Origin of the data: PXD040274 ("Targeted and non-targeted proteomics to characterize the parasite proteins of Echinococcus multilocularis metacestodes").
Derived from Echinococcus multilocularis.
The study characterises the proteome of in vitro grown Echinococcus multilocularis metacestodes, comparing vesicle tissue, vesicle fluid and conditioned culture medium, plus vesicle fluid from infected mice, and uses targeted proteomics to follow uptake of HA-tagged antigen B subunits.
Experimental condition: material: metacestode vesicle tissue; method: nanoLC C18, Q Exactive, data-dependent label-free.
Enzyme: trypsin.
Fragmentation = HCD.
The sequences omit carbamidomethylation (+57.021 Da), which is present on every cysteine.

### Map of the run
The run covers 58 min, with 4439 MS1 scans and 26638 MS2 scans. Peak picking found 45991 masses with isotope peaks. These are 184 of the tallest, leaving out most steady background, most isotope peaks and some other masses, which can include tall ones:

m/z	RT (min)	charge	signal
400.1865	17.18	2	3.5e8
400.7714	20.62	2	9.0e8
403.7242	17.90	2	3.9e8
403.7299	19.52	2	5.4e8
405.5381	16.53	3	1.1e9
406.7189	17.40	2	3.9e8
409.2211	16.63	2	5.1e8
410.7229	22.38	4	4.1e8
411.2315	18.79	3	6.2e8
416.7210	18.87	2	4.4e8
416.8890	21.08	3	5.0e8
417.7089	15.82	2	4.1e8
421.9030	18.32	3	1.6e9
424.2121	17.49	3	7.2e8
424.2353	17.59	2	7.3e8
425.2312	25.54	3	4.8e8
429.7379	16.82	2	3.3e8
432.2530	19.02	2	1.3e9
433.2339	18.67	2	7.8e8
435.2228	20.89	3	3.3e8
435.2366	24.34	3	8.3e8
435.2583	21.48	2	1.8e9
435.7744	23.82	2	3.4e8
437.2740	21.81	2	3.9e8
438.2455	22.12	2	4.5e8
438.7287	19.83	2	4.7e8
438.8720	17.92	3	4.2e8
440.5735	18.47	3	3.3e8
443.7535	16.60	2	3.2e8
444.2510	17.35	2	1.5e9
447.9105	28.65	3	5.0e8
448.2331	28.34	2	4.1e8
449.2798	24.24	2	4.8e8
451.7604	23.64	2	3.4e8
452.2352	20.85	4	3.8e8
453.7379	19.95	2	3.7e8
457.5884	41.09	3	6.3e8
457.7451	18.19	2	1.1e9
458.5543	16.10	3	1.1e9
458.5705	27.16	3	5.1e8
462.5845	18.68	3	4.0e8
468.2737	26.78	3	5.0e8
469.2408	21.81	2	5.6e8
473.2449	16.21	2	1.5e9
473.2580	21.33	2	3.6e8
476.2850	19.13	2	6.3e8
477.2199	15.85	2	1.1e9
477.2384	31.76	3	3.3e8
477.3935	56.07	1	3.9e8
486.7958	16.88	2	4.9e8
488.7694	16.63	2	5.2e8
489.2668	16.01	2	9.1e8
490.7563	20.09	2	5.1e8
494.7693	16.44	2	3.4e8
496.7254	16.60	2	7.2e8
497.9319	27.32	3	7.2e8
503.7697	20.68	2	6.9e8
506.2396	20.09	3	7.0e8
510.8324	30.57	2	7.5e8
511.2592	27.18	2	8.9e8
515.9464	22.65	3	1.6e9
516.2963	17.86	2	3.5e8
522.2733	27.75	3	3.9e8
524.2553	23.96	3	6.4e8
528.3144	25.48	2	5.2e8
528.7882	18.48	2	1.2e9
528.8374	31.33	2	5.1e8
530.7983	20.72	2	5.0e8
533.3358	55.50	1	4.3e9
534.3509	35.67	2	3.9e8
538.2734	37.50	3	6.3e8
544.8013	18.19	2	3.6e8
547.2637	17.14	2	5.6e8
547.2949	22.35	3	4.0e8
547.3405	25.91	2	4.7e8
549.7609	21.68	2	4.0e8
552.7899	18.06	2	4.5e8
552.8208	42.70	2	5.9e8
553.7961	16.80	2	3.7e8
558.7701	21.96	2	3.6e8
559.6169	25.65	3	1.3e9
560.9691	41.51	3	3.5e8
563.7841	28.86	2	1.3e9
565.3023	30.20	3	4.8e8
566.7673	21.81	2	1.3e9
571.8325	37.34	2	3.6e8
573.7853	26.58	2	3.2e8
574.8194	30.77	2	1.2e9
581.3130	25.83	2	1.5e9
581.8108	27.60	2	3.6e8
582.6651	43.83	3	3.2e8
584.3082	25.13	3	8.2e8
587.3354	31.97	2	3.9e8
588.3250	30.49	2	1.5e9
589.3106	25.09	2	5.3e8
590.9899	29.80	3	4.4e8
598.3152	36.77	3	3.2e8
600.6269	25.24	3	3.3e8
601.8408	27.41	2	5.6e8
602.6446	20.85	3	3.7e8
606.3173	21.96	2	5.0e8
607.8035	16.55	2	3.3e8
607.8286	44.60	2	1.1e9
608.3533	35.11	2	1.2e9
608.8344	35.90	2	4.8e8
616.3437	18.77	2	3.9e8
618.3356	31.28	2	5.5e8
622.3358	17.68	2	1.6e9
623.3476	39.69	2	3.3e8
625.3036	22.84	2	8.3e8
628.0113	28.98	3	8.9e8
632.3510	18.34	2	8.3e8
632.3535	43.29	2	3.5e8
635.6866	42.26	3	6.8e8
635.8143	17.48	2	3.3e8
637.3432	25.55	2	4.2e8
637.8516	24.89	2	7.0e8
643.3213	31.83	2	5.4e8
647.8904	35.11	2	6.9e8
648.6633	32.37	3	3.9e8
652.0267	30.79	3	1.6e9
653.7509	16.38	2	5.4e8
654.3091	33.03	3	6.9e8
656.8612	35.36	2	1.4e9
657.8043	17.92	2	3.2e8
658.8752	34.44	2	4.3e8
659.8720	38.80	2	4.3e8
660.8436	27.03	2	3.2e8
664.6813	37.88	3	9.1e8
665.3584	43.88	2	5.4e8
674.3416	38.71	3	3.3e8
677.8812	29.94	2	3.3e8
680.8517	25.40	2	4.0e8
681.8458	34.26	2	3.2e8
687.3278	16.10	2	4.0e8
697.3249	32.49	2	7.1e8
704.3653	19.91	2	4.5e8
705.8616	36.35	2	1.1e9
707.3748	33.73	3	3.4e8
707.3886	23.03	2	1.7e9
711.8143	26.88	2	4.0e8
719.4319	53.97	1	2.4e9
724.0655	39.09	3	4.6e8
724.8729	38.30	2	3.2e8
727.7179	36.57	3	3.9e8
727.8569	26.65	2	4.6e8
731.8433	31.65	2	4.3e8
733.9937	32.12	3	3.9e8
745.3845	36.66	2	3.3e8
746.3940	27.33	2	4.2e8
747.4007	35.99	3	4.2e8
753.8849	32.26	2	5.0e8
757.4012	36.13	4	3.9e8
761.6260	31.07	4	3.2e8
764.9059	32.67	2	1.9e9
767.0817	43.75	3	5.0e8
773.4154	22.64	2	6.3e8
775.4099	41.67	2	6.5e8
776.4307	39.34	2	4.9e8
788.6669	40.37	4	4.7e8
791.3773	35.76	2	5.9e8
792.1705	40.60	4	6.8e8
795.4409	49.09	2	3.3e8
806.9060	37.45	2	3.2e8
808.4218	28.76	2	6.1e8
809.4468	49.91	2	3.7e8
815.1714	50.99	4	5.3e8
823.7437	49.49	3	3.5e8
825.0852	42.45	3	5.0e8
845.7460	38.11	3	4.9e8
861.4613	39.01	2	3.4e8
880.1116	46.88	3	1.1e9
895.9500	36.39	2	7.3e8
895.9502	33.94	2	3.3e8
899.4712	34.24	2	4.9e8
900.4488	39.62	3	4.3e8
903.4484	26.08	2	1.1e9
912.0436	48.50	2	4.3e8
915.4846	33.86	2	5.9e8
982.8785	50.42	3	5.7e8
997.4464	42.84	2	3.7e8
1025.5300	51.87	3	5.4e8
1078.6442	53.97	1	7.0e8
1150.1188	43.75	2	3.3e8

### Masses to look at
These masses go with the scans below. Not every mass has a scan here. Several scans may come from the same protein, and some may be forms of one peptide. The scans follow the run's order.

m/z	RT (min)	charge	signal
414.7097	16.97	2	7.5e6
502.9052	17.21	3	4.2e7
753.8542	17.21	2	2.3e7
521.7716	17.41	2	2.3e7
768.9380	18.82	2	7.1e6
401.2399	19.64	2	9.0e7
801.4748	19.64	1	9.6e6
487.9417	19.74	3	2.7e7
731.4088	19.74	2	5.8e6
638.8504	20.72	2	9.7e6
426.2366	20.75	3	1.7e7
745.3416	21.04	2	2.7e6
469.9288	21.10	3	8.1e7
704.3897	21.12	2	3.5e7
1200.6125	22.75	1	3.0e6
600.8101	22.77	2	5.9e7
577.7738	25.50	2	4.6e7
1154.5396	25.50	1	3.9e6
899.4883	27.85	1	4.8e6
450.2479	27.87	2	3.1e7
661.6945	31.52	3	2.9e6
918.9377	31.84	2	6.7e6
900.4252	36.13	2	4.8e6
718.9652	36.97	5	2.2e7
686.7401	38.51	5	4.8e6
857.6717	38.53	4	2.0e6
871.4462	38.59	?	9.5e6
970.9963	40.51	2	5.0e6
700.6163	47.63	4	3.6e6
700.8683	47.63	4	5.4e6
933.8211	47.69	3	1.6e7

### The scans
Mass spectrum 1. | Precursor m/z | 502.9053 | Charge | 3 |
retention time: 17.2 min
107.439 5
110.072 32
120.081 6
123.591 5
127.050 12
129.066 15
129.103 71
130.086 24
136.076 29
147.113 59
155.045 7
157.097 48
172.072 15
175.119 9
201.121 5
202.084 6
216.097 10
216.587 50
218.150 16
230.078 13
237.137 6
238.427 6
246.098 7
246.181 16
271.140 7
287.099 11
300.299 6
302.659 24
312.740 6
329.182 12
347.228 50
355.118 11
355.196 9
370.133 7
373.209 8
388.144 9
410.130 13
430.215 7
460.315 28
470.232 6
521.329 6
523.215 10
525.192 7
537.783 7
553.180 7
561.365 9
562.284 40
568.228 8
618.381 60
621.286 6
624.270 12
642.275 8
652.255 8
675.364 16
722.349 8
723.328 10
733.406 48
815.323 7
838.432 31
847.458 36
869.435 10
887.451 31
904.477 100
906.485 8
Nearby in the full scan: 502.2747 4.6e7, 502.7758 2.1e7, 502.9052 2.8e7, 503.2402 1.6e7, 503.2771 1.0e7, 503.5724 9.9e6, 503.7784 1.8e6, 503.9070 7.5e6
Putative IDs:
* TNGCHVYLSEQAK, 99%
Annotation: 147.11 is y1, 218.15 is y2, 562.28 is y5, 675.36 is y6, 838.43 is y7, 537.78 is y9²⁺, 216.10 is b2, 129.10 is y1-H2O, 130.09 is y1-NH3, 201.12 is y2-NH3, 329.18 is y3-NH3, 553.18 is b5-NH3, 652.26 is b6-NH3, 355.12 is int. GCH, 110.07 is imm. H, 136.08 is imm. Y
Probably co-isolated: VGNDGTITVK [z=2] - 157.10 is b2, 246.18 is y2, 271.14 is b3, 347.23 is y3, 460.32 is y4, 561.37 is y5, 618.38 is y6, 733.41 is y7, 847.46 is y8, 904.48 is y9

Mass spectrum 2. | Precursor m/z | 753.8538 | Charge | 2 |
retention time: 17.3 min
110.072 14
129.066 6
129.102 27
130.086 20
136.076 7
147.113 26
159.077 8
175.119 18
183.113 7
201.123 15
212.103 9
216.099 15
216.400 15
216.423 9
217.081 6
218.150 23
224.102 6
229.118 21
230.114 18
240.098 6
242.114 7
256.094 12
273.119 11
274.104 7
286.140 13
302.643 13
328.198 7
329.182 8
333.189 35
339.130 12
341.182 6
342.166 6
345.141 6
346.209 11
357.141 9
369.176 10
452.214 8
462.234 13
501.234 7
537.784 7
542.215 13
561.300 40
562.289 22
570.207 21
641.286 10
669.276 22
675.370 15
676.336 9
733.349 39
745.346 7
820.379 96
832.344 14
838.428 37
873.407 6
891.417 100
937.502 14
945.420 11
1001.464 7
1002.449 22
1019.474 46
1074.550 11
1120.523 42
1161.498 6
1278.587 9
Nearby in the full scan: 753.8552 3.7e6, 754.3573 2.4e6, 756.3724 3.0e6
The same neutral mass as scan 1, at another charge and at about the same time. Shared peaks include scan 1's b2, y1, y2, y5, y6, y7 and y9²⁺.
Putative IDs:
* TNGCHVYLSEQAK, 99%
Annotation: 147.11 is y1, 218.15 is y2, 346.21 is y3, 562.29 is y5, 675.37 is y6, 838.43 is y7, 937.50 is y8, 1074.55 is y9, 537.78 is y9²⁺, 216.10 is b2, 273.12 is b3, 570.21 is b5, 669.28 is b6, 832.34 is b7, 945.42 is b8, 1161.50 is b10, 129.10 is y1-H2O, 130.09 is y1-NH3, 201.12 is y2-NH3, 328.20 is y3-H2O, 329.18 is y3-NH3, 256.09 is b3-NH3, 542.22 is a5, 641.29 is a6, 745.35 is prec-NH3²⁺, 345.14 is int. SEQ, 110.07 is imm. H, 136.08 is imm. Y

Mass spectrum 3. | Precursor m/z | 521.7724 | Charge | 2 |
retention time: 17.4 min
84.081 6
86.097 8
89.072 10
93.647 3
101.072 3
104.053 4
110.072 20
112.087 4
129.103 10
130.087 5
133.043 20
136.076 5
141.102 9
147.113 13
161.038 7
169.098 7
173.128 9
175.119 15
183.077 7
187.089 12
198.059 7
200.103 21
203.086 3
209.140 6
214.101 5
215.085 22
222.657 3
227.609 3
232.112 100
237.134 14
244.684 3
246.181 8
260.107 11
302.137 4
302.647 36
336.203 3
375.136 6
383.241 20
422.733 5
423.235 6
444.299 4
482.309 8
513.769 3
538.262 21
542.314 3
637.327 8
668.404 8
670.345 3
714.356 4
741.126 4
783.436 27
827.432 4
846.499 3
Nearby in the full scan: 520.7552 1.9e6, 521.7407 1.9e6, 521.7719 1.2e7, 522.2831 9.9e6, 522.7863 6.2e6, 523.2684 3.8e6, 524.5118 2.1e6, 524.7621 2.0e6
Putative IDs:
* CVDSVVHVK, 99%
Annotation: 147.11 is y1, 246.18 is y2, 383.24 is y3, 482.31 is y4, 668.40 is y6, 783.44 is y7, 260.11 is b2, 375.14 is b3, 129.10 is y1-H2O, 130.09 is y1-NH3, 133.04 is a1, 232.11 is a2, 209.14 is int. VH-CO, 237.13 is int. VH, 302.14 is int. VDS, 336.20 is int. VVH, 423.24 is int. SVVH, 84.08 is imm. K-NH3, 110.07 is imm. H

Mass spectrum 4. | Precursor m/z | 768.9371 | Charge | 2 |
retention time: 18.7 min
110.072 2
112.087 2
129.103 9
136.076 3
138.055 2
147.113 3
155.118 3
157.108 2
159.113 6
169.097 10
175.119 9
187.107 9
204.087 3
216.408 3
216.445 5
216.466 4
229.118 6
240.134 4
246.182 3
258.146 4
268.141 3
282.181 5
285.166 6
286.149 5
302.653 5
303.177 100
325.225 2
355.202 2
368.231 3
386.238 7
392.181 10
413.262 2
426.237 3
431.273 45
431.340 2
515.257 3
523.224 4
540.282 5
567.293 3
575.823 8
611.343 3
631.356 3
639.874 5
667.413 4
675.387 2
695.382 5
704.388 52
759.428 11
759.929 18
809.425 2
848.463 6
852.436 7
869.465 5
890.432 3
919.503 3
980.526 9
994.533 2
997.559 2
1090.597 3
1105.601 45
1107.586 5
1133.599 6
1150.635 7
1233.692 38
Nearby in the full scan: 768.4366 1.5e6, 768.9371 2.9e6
Putative IDs:
* KSVAPAIPTRPDQR at M+1, 99%
Annotation: 175.12 is y1, 303.18 is y2, 515.26 is y4, 869.47 is y7, 1150.64 is y10, 575.82 is y10²⁺, 611.34 is y11²⁺, 704.39 is y13²⁺, 386.24 is b4, 667.41 is b7, 1233.69 is b12, 157.11 is y1-H2O, 285.17 is y2-H2O, 286.15 is y2-NH3, 852.44 is y7-NH3, 1133.60 is y10-NH3, 695.38 is y13-H2O²⁺, 368.23 is b4-H2O, 759.43 is prec-H2O²⁺, 759.93 is prec-NH3²⁺, 159.11 is int. SV-CO, 169.10 is int. AP, 187.11 is int. SV, 240.13 is int. APA, 258.15 is int. SVA, 282.18 is int. PAI, 112.09 is imm. R-NH3

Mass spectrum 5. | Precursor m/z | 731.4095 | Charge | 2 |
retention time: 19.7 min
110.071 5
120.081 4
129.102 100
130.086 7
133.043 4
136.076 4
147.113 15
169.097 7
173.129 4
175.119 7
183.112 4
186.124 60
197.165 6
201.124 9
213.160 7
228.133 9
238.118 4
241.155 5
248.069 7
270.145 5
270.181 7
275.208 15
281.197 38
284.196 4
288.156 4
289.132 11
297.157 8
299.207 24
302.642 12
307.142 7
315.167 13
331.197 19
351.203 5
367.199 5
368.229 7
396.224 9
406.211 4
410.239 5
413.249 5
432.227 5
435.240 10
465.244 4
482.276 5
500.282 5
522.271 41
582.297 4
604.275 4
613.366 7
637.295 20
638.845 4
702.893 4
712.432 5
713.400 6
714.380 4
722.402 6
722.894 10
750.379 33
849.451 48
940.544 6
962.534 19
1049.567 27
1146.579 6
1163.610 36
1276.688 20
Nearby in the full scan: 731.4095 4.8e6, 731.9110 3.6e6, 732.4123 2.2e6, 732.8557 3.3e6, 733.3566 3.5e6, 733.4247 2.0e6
Putative IDs:
* GKLNSIVLDSCKK, 99%
Annotation: 147.11 is y1, 275.21 is y2, 435.24 is y3, 522.27 is y4, 637.30 is y5, 750.38 is y6, 849.45 is y7, 962.53 is y8, 1049.57 is y9, 1163.61 is y10, 1276.69 is y11, 638.85 is y11²⁺, 702.89 is y12²⁺, 186.12 is b2, 299.21 is b3, 413.25 is b4, 500.28 is b5, 613.37 is b6, 712.43 is b7, 940.54 is b9, 129.10 is y1-H2O, 130.09 is y1-NH3, 1146.58 is y10-NH3, 169.10 is b2-NH3, 281.20 is b3-H2O, 396.22 is b4-NH3, 482.28 is b5-H2O, 722.40 is prec-H2O²⁺, 722.89 is prec-NH3²⁺, 173.13 is int. SI-CO, 183.11 is int. SI-H2O, 201.12 is int. SI, 213.16 is int. IV, 228.13 is int. LN, 248.07 is int. SC, 289.13 is int. CK, 297.16 is int. LNS-H2O, 315.17 is int. LNS, 133.04 is imm. C(cam)

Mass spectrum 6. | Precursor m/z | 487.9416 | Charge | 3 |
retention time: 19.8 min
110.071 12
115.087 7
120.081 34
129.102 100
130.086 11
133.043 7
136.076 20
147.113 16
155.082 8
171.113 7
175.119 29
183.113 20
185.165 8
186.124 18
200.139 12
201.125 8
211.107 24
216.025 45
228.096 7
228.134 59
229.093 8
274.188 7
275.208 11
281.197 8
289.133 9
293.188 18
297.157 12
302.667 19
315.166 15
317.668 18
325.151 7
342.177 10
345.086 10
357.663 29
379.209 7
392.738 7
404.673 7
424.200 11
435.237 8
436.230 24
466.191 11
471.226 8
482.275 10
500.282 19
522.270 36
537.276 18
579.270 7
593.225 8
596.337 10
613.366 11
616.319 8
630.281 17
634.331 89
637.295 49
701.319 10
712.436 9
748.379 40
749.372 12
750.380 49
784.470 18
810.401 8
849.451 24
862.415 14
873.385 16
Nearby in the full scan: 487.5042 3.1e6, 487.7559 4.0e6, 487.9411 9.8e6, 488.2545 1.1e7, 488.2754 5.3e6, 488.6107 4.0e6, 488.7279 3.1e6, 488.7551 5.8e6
Same neutral mass as scan 5, in a different charge state and at about the same time. The peaks in common include scan 5's b7, y1, y2, y3, y4, y5, y6 and y7.
Putative IDs:
* GKLNSIVLDSCKK, 99%
Annotation: 147.11 is y1, 275.21 is y2, 435.24 is y3, 522.27 is y4, 637.30 is y5, 750.38 is y6, 849.45 is y7, 186.12 is b2, 500.28 is b5, 613.37 is b6, 712.44 is b7, 129.10 is y1-H2O, 130.09 is y1-NH3, 281.20 is b3-H2O, 596.34 is b6-NH3, 297.16 is int. LNS-H2O, 315.17 is int. LNS, 133.04 is imm. C(cam)

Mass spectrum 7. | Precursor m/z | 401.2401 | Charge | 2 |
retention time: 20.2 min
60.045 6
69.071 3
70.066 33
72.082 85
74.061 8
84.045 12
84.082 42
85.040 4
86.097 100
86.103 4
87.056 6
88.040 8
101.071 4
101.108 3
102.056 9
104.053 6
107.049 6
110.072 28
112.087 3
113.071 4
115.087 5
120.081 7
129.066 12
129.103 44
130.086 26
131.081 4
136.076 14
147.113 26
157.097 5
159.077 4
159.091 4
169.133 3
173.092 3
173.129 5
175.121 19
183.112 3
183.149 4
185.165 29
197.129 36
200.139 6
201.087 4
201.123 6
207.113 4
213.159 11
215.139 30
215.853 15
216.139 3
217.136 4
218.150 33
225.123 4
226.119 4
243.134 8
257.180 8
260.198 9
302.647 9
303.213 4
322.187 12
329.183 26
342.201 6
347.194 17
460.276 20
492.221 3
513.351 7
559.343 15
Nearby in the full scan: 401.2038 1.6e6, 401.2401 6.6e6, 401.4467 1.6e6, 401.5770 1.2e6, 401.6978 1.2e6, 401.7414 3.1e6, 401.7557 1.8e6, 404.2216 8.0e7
Putative IDs:
* EIVIEAK, 99%
Annotation: 147.11 is y1, 218.15 is y2, 347.19 is y3, 460.28 is y4, 559.34 is y5, 243.13 is b2, 342.20 is b3, 129.10 is y1-H2O, 130.09 is y1-NH3, 200.14 is y2-H2O, 201.12 is y2-NH3, 329.18 is y3-H2O, 225.12 is b2-H2O, 102.06 is a1, 215.14 is a2, 173.09 is int. EA-CO, 185.17 is int. IV-CO, 201.09 is int. EA, 213.16 is int. IV, 72.08 is imm. V, 84.05 is imm. E-H2O, 84.08 is imm. K-NH3, 86.10 is imm. L/I, 101.11 is imm. K

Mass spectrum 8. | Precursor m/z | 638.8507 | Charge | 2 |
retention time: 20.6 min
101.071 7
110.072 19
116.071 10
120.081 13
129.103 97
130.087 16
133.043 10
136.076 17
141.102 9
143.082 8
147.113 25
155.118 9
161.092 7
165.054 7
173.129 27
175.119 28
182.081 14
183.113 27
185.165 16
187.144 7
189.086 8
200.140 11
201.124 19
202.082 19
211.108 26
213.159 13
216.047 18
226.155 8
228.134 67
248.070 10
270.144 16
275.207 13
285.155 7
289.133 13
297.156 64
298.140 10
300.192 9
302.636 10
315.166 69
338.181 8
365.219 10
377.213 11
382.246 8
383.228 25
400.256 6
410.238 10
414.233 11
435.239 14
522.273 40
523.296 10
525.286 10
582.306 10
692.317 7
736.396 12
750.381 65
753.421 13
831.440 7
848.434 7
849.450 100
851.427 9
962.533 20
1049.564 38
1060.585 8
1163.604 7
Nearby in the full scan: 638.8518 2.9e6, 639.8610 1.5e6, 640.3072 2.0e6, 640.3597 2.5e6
Against scan 6, this peptide measures about 185.12 Da lighter. Recurring here: scan 6's y1, y2, y3, y4, y6 and y7. Shifted by that mass: that scan's b5 to 315.17 (b3 here).
Putative IDs:
* LNSIVLDSCKK, 99%
Annotation: 147.11 is y1, 275.21 is y2, 435.24 is y3, 522.27 is y4, 750.38 is y6, 849.45 is y7, 962.53 is y8, 1049.56 is y9, 525.29 is y9²⁺, 1163.60 is y10, 582.31 is y10²⁺, 228.13 is b2, 315.17 is b3, 129.10 is y1-H2O, 130.09 is y1-NH3, 831.44 is y7-H2O, 211.11 is b2-NH3, 297.16 is b3-H2O, 298.14 is b3-NH3, 410.24 is b4-H2O, 200.14 is a2, 173.13 is int. SI-CO, 183.11 is int. SI-H2O, 185.17 is int. IV-CO, 201.12 is int. SI, 202.08 is int. NS, 213.16 is int. IV, 248.07 is int. SC, 289.13 is int. CK, 300.19 is int. SIV, 414.23 is int. NSIV, 133.04 is imm. C(cam)

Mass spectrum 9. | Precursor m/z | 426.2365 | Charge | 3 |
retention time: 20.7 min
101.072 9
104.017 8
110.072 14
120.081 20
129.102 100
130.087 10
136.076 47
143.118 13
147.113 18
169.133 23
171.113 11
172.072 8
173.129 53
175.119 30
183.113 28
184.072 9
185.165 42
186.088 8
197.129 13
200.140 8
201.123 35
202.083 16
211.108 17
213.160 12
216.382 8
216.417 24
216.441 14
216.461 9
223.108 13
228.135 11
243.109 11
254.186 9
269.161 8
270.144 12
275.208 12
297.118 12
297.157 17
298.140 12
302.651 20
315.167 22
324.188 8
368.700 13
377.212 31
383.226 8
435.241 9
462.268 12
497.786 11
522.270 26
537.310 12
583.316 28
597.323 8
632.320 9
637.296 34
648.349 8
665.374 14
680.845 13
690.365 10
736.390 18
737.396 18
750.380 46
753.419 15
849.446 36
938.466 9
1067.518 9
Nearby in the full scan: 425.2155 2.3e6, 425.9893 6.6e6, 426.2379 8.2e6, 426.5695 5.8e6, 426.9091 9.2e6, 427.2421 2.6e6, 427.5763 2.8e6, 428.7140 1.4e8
Same neutral mass as scan 8, at another charge and at about the same time. The peaks in common include that scan's b2, b3, y1, y2, y3, y4, y6 and y7.
Putative IDs:
* LNSIVLDSCKK, 99%
Annotation: 147.11 is y1, 275.21 is y2, 435.24 is y3, 522.27 is y4, 637.30 is y5, 750.38 is y6, 849.45 is y7, 228.14 is b2, 315.17 is b3, 129.10 is y1-H2O, 130.09 is y1-NH3, 211.11 is b2-NH3, 297.16 is b3-H2O, 298.14 is b3-NH3, 200.14 is a2

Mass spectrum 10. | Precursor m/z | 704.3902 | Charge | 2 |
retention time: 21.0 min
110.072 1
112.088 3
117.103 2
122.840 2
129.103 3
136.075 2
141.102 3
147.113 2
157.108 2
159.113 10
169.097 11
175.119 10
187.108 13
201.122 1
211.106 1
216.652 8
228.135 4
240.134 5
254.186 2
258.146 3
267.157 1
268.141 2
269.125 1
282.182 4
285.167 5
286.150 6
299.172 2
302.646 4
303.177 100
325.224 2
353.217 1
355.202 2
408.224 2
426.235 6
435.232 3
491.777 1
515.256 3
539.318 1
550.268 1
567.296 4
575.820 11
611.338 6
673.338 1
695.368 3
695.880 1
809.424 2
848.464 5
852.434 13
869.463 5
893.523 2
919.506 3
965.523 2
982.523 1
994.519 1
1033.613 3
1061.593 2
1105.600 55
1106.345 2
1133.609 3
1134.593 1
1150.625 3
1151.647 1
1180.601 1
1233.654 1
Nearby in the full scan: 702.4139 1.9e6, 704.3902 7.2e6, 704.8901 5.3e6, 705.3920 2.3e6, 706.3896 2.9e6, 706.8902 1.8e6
Putative IDs:
* SVAPAIPTRPDQR, 99%
Annotation: 175.12 is y1, 303.18 is y2, 515.26 is y4, 869.46 is y7, 435.23 is y7²⁺, 491.78 is y8²⁺, 1150.63 is y10, 575.82 is y10²⁺, 611.34 is y11²⁺, 187.11 is b2, 258.15 is b3, 355.20 is b4, 426.24 is b5, 539.32 is b6, 893.52 is b9, 1105.60 is b11, 1233.65 is b12, 157.11 is y1-H2O, 285.17 is y2-H2O, 286.15 is y2-NH3, 852.43 is y7-NH3, 965.52 is y8-NH3, 1133.61 is y10-NH3, 169.10 is b2-H2O, 240.13 is b3-H2O, 408.22 is b5-H2O, 159.11 is a2, 695.88 is prec-NH3²⁺, 282.18 is int. PAI, 353.22 is int. APAI, 112.09 is imm. R-NH3

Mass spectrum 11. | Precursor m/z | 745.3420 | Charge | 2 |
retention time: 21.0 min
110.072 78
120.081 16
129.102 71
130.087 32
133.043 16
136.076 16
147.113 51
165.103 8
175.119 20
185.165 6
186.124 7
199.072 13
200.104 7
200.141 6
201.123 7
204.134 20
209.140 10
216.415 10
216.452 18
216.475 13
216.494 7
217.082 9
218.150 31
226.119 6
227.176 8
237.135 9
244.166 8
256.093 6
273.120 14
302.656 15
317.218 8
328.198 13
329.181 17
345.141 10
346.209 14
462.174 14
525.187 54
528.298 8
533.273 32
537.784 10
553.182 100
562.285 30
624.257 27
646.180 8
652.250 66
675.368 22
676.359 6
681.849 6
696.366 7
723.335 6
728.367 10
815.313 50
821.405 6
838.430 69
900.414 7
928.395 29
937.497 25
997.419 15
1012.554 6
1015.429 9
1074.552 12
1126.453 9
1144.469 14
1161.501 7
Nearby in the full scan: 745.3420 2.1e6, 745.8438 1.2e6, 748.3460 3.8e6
Against scan 2, this peptide measures about 17.02 Da lighter. The peaks in common include scan 2's y2, y3, y5, y6, y7, y8, y9 and y9²⁺. Moved by the same mass: that scan's b2 to 199.07, b3 to 256.09, b5 to 553.18, b6 to 652.25, b7 to 815.31.
Putative IDs:
* TN[Ammonia-loss]GCHVYLSEQAK, 75%
* something unlisted, 25%
Annotation: 147.11 is y1, 218.15 is y2, 346.21 is y3, 562.29 is y5, 675.37 is y6, 838.43 is y7, 937.50 is y8, 1074.55 is y9, 537.78 is y9²⁺, 199.07 is b2, 256.09 is b3, 553.18 is b5, 652.25 is b6, 815.31 is b7, 928.40 is b8, 1015.43 is b9, 1144.47 is b10, 129.10 is y1-H2O, 130.09 is y1-NH3, 200.14 is y2-H2O, 201.12 is y2-NH3, 328.20 is y3-H2O, 329.18 is y3-NH3, 821.41 is y7-NH3, 997.42 is b9-H2O, 1126.45 is b10-H2O, 525.19 is a5, 624.26 is a6, 200.10 is int. QA, 209.14 is int. HV-CO, 217.08 is int. SE, 237.14 is int. HV, 345.14 is int. SEQ, 110.07 is imm. H, 133.04 is imm. C(cam), 136.08 is imm. Y

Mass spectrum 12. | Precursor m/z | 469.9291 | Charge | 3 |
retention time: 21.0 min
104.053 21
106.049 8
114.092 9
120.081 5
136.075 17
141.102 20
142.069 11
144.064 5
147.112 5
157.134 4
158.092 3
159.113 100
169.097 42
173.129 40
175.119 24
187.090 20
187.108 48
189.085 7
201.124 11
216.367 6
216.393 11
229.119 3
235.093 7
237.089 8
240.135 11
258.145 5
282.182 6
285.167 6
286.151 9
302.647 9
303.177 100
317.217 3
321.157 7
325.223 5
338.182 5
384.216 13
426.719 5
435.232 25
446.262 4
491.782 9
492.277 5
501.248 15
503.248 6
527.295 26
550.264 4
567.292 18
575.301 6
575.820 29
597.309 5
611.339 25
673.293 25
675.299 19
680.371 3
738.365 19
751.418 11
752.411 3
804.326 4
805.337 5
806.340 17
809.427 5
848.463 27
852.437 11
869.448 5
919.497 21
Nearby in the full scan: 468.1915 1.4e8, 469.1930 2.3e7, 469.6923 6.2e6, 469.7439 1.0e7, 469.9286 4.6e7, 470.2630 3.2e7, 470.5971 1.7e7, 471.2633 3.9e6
The same neutral mass as scan 10, in a different charge state and at about the same time. Shared peaks include scan 10's b2, b3, y1, y2, y7²⁺, y10²⁺ and y11²⁺.
Putative IDs:
* SVAPAIPTRPDQR, 99%
Annotation: 175.12 is y1, 303.18 is y2, 435.23 is y7²⁺, 527.30 is y9²⁺, 575.82 is y10²⁺, 384.22 is y10³⁺, 611.34 is y11²⁺, 187.11 is b2, 258.15 is b3, 158.09 is y1-NH3, 285.17 is y2-H2O, 286.15 is y2-NH3, 852.44 is y7-NH3, 426.72 is y7-NH3²⁺, 169.10 is b2-H2O, 240.14 is b3-H2O, 159.11 is a2, 282.18 is int. PAI, 567.29 is int. PTRPD

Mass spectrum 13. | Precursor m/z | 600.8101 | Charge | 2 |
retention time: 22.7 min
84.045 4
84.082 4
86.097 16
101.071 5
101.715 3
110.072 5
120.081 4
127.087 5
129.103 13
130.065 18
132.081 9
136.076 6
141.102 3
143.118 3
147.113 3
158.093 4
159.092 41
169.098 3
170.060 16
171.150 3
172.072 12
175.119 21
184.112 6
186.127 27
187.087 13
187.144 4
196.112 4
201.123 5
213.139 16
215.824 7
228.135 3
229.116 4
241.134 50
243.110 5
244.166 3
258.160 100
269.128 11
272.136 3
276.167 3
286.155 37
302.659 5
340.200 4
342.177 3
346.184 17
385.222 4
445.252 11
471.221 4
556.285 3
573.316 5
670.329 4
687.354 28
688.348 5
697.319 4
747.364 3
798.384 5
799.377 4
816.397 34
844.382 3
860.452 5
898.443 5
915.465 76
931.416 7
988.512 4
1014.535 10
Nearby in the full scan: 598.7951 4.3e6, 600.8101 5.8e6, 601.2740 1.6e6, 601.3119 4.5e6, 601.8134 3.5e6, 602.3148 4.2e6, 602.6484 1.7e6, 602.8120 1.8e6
Putative IDs:
* WVVENQVGNR, 99%
Annotation: 175.12 is y1, 346.18 is y3, 445.25 is y4, 573.32 is y5, 687.35 is y6, 816.40 is y7, 915.47 is y8, 1014.54 is y9, 286.16 is b2, 385.22 is b3, 158.09 is y1-NH3, 272.14 is y2-NH3, 556.29 is y5-NH3, 670.33 is y6-NH3, 798.38 is y7-H2O, 799.38 is y7-NH3, 898.44 is y8-NH3, 258.16 is a2, 172.07 is int. GN, 228.14 is int. QV, 243.11 is int. NQ, 471.22 is int. VENQ, 84.05 is imm. E-H2O, 101.07 is imm. Q, 159.09 is imm. W
Probably co-isolated: NVQLNESEIR [z=2] - 342.18 is b3, 747.36 is y6, 860.45 is y7, 988.51 is y8

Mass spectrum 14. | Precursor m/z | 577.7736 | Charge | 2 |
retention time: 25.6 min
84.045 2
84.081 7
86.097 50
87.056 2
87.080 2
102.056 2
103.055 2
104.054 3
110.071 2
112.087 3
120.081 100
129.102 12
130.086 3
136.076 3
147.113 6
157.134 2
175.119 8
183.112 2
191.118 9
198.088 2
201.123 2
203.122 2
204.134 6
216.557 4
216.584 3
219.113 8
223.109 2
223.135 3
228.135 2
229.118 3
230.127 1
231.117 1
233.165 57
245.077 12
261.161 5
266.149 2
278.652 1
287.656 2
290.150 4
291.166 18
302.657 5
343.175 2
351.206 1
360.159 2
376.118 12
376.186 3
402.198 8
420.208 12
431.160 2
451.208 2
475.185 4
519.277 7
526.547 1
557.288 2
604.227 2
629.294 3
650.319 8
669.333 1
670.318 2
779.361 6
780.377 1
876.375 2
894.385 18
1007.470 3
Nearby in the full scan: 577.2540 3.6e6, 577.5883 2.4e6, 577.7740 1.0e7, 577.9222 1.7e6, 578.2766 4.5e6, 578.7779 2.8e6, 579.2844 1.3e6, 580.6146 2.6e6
Putative IDs:
* FIDEMVESGK, 99%
Annotation: 147.11 is y1, 204.13 is y2, 291.17 is y3, 420.21 is y4, 519.28 is y5, 650.32 is y6, 779.36 is y7, 894.39 is y8, 1007.47 is y9, 261.16 is b2, 376.19 is b3, 129.10 is y1-H2O, 130.09 is y1-NH3, 402.20 is y4-H2O, 876.38 is y8-H2O, 233.17 is a2, 201.12 is int. ID-CO, 203.12 is int. MV-CO, 229.12 is int. ID, 231.12 is int. MV, 245.08 is int. DE, 360.16 is int. EMV, 376.12 is int. DEM, 475.19 is int. DEMV, 84.05 is imm. E-H2O, 84.08 is imm. K-NH3, 86.10 is imm. L/I, 102.06 is imm. E, 104.05 is imm. M, 120.08 is imm. F

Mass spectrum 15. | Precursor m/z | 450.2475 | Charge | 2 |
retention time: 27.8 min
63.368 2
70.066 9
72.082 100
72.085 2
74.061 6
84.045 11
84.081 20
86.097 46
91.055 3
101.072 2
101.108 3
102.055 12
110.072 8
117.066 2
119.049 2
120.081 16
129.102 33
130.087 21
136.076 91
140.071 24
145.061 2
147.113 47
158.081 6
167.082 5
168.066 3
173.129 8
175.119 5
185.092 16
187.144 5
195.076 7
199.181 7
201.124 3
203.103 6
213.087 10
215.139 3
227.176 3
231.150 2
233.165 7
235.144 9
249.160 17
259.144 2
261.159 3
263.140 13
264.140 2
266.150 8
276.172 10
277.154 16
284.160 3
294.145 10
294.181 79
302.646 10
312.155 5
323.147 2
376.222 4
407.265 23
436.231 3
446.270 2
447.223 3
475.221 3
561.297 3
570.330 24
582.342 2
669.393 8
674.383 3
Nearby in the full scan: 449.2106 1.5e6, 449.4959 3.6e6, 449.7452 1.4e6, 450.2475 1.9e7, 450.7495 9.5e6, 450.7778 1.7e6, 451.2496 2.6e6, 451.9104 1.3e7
Putative IDs:
* ETVYIFK, 99%
Annotation: 147.11 is y1, 294.18 is y2, 407.27 is y3, 570.33 is y4, 669.39 is y5, 129.10 is y1-H2O, 130.09 is y1-NH3, 276.17 is y2-H2O, 277.15 is y2-NH3, 213.09 is b2-H2O, 312.16 is b3-H2O, 475.22 is b4-H2O, 102.06 is a1, 203.10 is a2, 173.13 is int. TV-CO, 201.12 is int. TV, 233.17 is int. IF-CO, 235.14 is int. VY-CO, 261.16 is int. IF, 263.14 is int. VY, 376.22 is int. VYI, 72.08 is imm. V, 74.06 is imm. T, 84.05 is imm. E-H2O, 84.08 is imm. K-NH3, 86.10 is imm. L/I, 101.11 is imm. K, 120.08 is imm. F, 136.08 is imm. Y

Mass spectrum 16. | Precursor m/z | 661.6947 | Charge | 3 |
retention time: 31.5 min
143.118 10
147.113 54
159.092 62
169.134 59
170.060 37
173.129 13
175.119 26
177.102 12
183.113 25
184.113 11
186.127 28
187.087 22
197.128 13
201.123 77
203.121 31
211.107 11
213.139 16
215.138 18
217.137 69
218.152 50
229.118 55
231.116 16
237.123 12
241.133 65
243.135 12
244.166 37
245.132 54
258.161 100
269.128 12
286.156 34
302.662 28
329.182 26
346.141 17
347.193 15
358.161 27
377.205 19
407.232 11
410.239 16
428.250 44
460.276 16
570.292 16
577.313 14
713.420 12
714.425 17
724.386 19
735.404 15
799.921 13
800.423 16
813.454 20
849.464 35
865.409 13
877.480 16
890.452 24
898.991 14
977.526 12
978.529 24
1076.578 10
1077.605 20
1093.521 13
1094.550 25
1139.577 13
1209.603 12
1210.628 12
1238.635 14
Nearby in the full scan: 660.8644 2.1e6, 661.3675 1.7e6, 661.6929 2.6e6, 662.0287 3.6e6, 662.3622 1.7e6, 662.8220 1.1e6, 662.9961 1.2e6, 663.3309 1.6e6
Compared with scan 7, the neutral mass is about 1181.60 Da heavier. Shared peaks include that scan's y1, y2, y3 and y4.
Putative IDs:
* WVVENQVGNREIVIEAK, 99%
Annotation: 147.11 is y1, 218.15 is y2, 347.19 is y3, 460.28 is y4, 735.40 is y13²⁺, 799.92 is y14²⁺, 849.46 is y15²⁺, 898.99 is y16²⁺, 286.16 is b2, 201.12 is y2-NH3, 329.18 is y3-H2O, 258.16 is a2, 159.09 is imm. W, 800.42 is y14²⁺ isotope
Probably co-isolated: IDELQFTVTEK [z=2] - 229.12 is b2, 358.16 is b3, 377.21 is y3, 724.39 is y6, 1209.60 is y10

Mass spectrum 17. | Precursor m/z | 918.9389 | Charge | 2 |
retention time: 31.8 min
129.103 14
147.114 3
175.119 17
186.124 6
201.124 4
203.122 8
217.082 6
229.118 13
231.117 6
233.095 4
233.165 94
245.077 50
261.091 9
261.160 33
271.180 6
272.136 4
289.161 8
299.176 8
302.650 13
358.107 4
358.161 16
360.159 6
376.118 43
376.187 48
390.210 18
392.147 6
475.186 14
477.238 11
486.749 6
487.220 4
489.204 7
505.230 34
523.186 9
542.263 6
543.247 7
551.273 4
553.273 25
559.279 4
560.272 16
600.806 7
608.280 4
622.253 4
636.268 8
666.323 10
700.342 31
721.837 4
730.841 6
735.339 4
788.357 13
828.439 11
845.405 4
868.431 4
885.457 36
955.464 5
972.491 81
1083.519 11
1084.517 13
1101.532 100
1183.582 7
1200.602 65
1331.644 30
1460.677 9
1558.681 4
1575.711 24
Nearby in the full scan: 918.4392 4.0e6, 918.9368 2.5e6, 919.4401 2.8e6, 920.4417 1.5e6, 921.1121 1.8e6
Putative IDs:
* FIDEMVESGKFYTNR at M+1, 99%
Annotation: 175.12 is y1, 289.16 is y2, 390.21 is y3, 553.27 is y4, 700.34 is y5, 828.44 is y6, 885.46 is y7, 972.49 is y8, 486.75 is y8²⁺, 1101.53 is y9, 551.27 is y9²⁺, 1200.60 is y10, 600.81 is y10²⁺, 1331.64 is y11, 666.32 is y11²⁺, 1460.68 is y12, 730.84 is y12²⁺, 1575.71 is y13, 788.36 is y13²⁺, 261.16 is b2, 376.19 is b3, 505.23 is b4, 636.27 is b5, 735.34 is b6, 272.14 is y2-NH3, 868.43 is y7-NH3, 955.46 is y8-NH3, 1083.52 is y9-H2O, 1084.52 is y9-NH3, 542.26 is y9-H2O²⁺, 1183.58 is y10-NH3, 721.84 is y12-H2O²⁺, 1558.68 is y13-NH3, 487.22 is b4-H2O, 233.17 is a2, 477.24 is a4, 186.12 is int. GK, 201.12 is int. ID-CO, 203.12 is int. MV-CO, 217.08 is int. ES, 229.12 is int. ID, 231.12 is int. MV, 233.10 is int. EM-CO, 245.08 is int. DE, 261.09 is int. EM, 358.11 is int. DEM-H2O, 358.16 is int. IDE, 360.16 is int. EMV, 376.12 is int. DEM, 475.19 is int. DEMV, 489.20 is int. IDEM

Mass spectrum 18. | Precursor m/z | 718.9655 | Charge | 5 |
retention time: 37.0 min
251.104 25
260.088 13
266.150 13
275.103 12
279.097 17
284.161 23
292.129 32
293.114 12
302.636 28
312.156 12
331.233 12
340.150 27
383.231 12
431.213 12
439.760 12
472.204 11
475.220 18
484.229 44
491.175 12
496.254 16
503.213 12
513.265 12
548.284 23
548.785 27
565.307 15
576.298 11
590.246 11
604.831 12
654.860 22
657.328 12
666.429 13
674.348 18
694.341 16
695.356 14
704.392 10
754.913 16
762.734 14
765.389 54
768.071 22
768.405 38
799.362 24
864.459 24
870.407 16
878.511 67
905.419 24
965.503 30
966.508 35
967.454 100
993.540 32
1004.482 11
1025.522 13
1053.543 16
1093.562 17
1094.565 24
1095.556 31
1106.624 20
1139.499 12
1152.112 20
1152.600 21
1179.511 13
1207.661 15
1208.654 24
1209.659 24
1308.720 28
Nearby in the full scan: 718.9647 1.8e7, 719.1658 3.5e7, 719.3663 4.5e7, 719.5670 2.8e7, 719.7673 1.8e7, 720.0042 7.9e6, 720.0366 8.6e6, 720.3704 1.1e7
Putative IDs:
* SSSGMAKPTDSQLPVVLRPCSDAIQTVAEFKDR, 60%
* something unlisted, 40%
Annotation: 565.31 is y4, 694.34 is y5, 765.39 is y6, 864.46 is y7, 965.50 is y8, 1093.56 is y9, 1207.66 is y21²⁺, 548.28 is y4-NH3, 966.51 is y8 isotope

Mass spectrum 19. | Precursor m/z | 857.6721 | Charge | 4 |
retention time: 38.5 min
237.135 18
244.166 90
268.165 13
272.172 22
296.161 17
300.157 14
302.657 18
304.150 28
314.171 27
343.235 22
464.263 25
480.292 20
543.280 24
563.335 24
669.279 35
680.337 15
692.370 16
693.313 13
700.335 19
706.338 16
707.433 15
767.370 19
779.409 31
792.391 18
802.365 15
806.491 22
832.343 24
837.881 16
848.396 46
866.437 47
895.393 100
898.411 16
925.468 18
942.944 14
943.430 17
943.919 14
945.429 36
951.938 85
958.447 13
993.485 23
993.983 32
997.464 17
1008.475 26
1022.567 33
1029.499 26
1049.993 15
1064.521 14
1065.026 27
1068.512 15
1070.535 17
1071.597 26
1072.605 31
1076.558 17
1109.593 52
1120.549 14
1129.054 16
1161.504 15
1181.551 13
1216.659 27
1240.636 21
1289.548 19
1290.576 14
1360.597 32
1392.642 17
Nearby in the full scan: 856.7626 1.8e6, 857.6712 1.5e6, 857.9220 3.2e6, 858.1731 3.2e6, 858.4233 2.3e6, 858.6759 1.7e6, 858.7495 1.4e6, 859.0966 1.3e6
Compared with scan 2, the neutral mass is about 1920.97 Da heavier. Recurring here: that scan's b6, b7, b8 and b10.
Putative IDs:
* TNGCHVYLSEQAKDADIITAMSSEVNIHVPK, 99%
Annotation: 244.17 is y2, 343.24 is y3, 480.29 is y4, 806.49 is y7, 1022.57 is y9, 1109.59 is y10, 1240.64 is y11, 669.28 is b6, 832.34 is b7, 945.43 is b8, 1161.50 is b10, 1289.55 is b11, 1360.60 is b12, 802.37 is b14²⁺, 837.88 is b15²⁺, 895.39 is b16²⁺, 951.94 is b17²⁺, 1008.48 is b18²⁺, 706.34 is b19³⁺, 943.43 is b17-NH3²⁺, 1049.99 is b19-H2O²⁺, 237.14 is int. HV, 300.16 is int. ADI, 464.26 is int. VNIH

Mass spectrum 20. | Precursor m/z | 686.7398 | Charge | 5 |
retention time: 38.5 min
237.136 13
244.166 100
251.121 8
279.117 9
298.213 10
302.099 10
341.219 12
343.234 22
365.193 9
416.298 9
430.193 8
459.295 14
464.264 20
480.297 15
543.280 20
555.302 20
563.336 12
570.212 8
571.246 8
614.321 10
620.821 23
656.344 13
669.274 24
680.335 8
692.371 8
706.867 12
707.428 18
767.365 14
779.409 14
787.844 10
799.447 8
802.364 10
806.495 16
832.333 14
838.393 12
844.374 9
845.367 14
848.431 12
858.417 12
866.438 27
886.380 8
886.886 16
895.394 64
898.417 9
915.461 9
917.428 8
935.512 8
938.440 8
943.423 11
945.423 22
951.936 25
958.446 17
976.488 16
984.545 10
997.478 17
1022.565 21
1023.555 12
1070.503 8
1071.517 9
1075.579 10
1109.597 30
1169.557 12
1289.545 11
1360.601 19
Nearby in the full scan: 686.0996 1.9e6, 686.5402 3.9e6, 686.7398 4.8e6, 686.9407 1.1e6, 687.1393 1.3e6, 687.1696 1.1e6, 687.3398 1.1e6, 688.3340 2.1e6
Putative IDs:
* TNGCHVYLSEQAKDADIITAMSSEVNIHVPK at M+2, 99%
Annotation: 244.17 is y2, 343.23 is y3, 480.30 is y4, 707.43 is y6, 806.50 is y7, 1022.57 is y9, 1109.60 is y10, 555.30 is y10²⁺, 620.82 is y11²⁺, 656.34 is y12²⁺, 706.87 is y13²⁺, 1071.52 is y29³⁺, 570.21 is b5, 669.27 is b6, 832.33 is b7, 945.42 is b8, 1289.55 is b11, 1360.60 is b12, 802.36 is b14²⁺, 895.39 is b16²⁺, 951.94 is b17²⁺, 886.38 is b16-H2O²⁺, 886.89 is b16-NH3²⁺, 943.42 is b17-NH3²⁺, 917.43 is a8, 237.14 is int. HV, 302.10 is int. DAD, 365.19 is int. NIH, 430.19 is int. KDAD, 464.26 is int. VNIH

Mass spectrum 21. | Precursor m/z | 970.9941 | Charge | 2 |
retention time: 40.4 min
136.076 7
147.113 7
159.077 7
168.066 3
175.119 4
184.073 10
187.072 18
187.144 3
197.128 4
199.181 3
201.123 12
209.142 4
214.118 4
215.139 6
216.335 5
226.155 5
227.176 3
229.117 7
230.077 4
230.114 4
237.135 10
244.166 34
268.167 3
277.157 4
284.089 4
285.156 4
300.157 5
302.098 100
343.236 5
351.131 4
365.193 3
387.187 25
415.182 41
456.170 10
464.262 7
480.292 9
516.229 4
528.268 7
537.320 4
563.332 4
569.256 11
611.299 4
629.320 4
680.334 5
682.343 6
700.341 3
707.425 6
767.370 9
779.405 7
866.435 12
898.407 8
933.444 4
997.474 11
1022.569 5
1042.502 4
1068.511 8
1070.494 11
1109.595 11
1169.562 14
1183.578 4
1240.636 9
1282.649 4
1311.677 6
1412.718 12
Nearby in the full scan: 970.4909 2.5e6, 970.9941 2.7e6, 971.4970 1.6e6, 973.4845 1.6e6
Putative IDs:
* DADIITAMSSEVNIHVPK at M+1, 99%
Annotation: 147.11 is y1, 244.17 is y2, 343.24 is y3, 480.29 is y4, 707.43 is y6, 1022.57 is y9, 1109.60 is y10, 1240.64 is y11, 1311.68 is y12, 1412.72 is y13, 187.07 is b2, 302.10 is b3, 415.18 is b4, 528.27 is b5, 629.32 is b6, 226.16 is y2-H2O, 284.09 is b3-H2O, 611.30 is b6-H2O, 682.34 is b7-H2O, 159.08 is a2, 387.19 is a4, 187.14 is int. IT-CO, 197.13 is int. VP, 199.18 is int. II-CO, 201.12 is int. DI-CO, 209.14 is int. HV-CO, 214.12 is int. VN, 215.14 is int. IT, 227.18 is int. II, 229.12 is int. DI, 237.14 is int. HV, 300.16 is int. ADI, 365.19 is int. NIH, 464.26 is int. VNIH

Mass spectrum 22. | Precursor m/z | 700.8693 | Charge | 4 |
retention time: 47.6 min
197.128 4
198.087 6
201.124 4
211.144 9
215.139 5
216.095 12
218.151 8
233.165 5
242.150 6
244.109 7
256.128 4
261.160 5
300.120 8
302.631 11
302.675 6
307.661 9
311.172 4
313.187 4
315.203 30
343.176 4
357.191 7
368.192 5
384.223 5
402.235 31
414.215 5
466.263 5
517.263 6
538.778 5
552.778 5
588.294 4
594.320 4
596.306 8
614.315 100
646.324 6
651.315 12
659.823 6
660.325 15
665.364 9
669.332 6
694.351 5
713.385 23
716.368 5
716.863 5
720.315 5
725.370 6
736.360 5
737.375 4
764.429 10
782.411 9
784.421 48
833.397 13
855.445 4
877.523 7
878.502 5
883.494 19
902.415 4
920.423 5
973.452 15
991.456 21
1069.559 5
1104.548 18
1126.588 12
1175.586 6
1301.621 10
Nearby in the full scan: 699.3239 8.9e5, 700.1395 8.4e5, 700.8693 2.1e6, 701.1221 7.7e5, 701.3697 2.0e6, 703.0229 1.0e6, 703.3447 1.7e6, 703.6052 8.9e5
Putative IDs:
* SAYFNHLSAIAGSVAALGWVAVPDSPAK at M+1, 99%
Annotation: 218.15 is y2, 315.20 is y3, 402.24 is y4, 517.26 is y5, 614.32 is y6, 307.66 is y6²⁺, 713.39 is y7, 357.19 is y7²⁺, 784.42 is y8, 883.49 is y9, 1069.56 is y10, 1126.59 is y11, 720.32 is b6, 833.40 is b7, 920.42 is b8, 991.46 is b9, 1104.55 is b10, 552.78 is b10²⁺, 1175.59 is b11, 588.29 is b11²⁺, 660.33 is b13²⁺, 201.12 is y2-NH3, 384.22 is y4-H2O, 596.31 is y6-H2O, 902.42 is b8-H2O, 973.45 is b9-H2O, 1301.62 is b13-H2O, 651.32 is b13-H2O²⁺, 197.13 is int. VP, 242.15 is int. IAG, 244.11 is int. GW, 256.13 is int. SPA, 300.12 is int. PDS, 313.19 is int. AIAG, 343.18 is int. GWV, 414.22 is int. GWVA

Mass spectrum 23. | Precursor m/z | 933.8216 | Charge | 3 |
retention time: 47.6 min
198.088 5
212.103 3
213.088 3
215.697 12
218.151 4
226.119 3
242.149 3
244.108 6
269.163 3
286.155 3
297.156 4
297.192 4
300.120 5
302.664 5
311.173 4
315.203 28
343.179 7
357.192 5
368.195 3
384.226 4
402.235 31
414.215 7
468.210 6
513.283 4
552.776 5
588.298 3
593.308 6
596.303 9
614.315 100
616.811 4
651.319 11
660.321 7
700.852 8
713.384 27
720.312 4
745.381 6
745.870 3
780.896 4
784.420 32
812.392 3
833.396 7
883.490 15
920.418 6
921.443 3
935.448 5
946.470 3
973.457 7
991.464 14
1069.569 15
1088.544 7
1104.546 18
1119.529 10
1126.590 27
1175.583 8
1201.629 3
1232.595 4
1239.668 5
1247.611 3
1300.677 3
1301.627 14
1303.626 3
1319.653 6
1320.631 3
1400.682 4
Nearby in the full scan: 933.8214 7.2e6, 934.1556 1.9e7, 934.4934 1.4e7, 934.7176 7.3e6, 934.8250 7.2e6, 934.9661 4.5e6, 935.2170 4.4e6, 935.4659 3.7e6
Putative IDs:
* SAYFNHLSAIAGSVAALGWVAVPDSPAK, 99%
Annotation: 218.15 is y2, 315.20 is y3, 402.24 is y4, 614.32 is y6, 713.38 is y7, 357.19 is y7²⁺, 784.42 is y8, 883.49 is y9, 1069.57 is y10, 1126.59 is y11, 1239.67 is y12, 720.31 is b6, 833.40 is b7, 920.42 is b8, 991.46 is b9, 1104.55 is b10, 552.78 is b10²⁺, 1175.58 is b11, 588.30 is b11²⁺, 1232.60 is b12, 616.81 is b12²⁺, 1319.65 is b13, 660.32 is b13²⁺, 745.38 is b15²⁺, 780.90 is b16²⁺, 297.19 is y3-H2O, 384.23 is y4-H2O, 596.30 is y6-H2O, 973.46 is b9-H2O, 1301.63 is b13-H2O, 651.32 is b13-H2O²⁺, 1400.68 is b14-H2O, 700.85 is b14-H2O²⁺, 213.09 is int. PD, 242.15 is int. IAG, 244.11 is int. GW, 286.16 is int. WV, 300.12 is int. PDS, 343.18 is int. GWV, 414.22 is int. GWVA, 468.21 is int. PDSPA

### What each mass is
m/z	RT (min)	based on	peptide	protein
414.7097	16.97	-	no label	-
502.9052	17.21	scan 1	TNGCHVYLSEQAK	Adenylyl cyclase-associated protein (A0A068YG57)
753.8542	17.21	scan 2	TNGCHVYLSEQAK	Adenylyl cyclase-associated protein (A0A068YG57)
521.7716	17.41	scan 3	CVDSVVHVK	Adenylyl cyclase-associated protein (A0A068YG57)
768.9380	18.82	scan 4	KSVAPAIPTRPDQR at M+1	Adenylyl cyclase-associated protein (A0A068YG57)
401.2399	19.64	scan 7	EIVIEAK	Adenylyl cyclase-associated protein (A0A068YG57)
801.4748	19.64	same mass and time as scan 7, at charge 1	EIVIEAK	Adenylyl cyclase-associated protein (A0A068YG57)
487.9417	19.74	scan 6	GKLNSIVLDSCKK	Adenylyl cyclase-associated protein (A0A068YG57)
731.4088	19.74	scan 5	GKLNSIVLDSCKK	Adenylyl cyclase-associated protein (A0A068YG57)
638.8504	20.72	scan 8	LNSIVLDSCKK	Adenylyl cyclase-associated protein (A0A068YG57)
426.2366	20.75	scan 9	LNSIVLDSCKK	Adenylyl cyclase-associated protein (A0A068YG57)
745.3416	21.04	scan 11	TN[Ammonia-loss]GCHVYLSEQAK (uncertain)	Adenylyl cyclase-associated protein (A0A068YG57), if the peptide is right
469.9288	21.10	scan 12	SVAPAIPTRPDQR	Adenylyl cyclase-associated protein (A0A068YG57)
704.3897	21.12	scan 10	SVAPAIPTRPDQR	Adenylyl cyclase-associated protein (A0A068YG57)
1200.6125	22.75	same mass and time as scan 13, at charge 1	WVVENQVGNR	Adenylyl cyclase-associated protein (A0A068YG57)
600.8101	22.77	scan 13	WVVENQVGNR	Adenylyl cyclase-associated protein (A0A068YG57)
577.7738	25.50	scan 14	FIDEMVESGK	Adenylyl cyclase-associated protein (A0A068YG57)
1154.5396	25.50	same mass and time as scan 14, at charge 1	FIDEMVESGK	Adenylyl cyclase-associated protein (A0A068YG57)
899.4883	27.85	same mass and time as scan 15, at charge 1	ETVYIFK	Adenylyl cyclase-associated protein (A0A068YG57)
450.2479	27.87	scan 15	ETVYIFK	Adenylyl cyclase-associated protein (A0A068YG57)
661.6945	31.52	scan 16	WVVENQVGNREIVIEAK	Adenylyl cyclase-associated protein (A0A068YG57)
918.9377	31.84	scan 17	FIDEMVESGKFYTNR at M+1	Adenylyl cyclase-associated protein (A0A068YG57)
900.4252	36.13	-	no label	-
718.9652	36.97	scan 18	SSSGMAKPTDSQLPVVLRPCSDAIQTVAEFKDR (uncertain)	Adenylyl cyclase-associated protein (A0A068YG57), if the peptide is right
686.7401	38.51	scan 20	TNGCHVYLSEQAKDADIITAMSSEVNIHVPK at M+2	Adenylyl cyclase-associated protein (A0A068YG57)
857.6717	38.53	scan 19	TNGCHVYLSEQAKDADIITAMSSEVNIHVPK	Adenylyl cyclase-associated protein (A0A068YG57)
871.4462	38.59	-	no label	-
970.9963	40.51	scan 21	DADIITAMSSEVNIHVPK at M+1	Adenylyl cyclase-associated protein (A0A068YG57)
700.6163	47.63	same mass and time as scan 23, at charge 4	SAYFNHLSAIAGSVAALGWVAVPDSPAK	Adenylyl cyclase-associated protein (A0A068YG57)
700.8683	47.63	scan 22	SAYFNHLSAIAGSVAALGWVAVPDSPAK at M+1	Adenylyl cyclase-associated protein (A0A068YG57)
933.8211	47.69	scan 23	SAYFNHLSAIAGSVAALGWVAVPDSPAK	Adenylyl cyclase-associated protein (A0A068YG57)

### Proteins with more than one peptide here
- Scans 1, 2, 3, 4, 5, 6, 7, 8, 9, 10, 12, 13, 14, 15, 16, 17, 19, 20, 21, 22 and 23: 15 peptides of Adenylyl cyclase-associated protein (EmuJ_000897100, A0A068YG57). These scans cover residues 127-169, 280-293, 309-325, 329-357 and 393-423 of its 470 residues. Scans 11 and 18 may belong here too.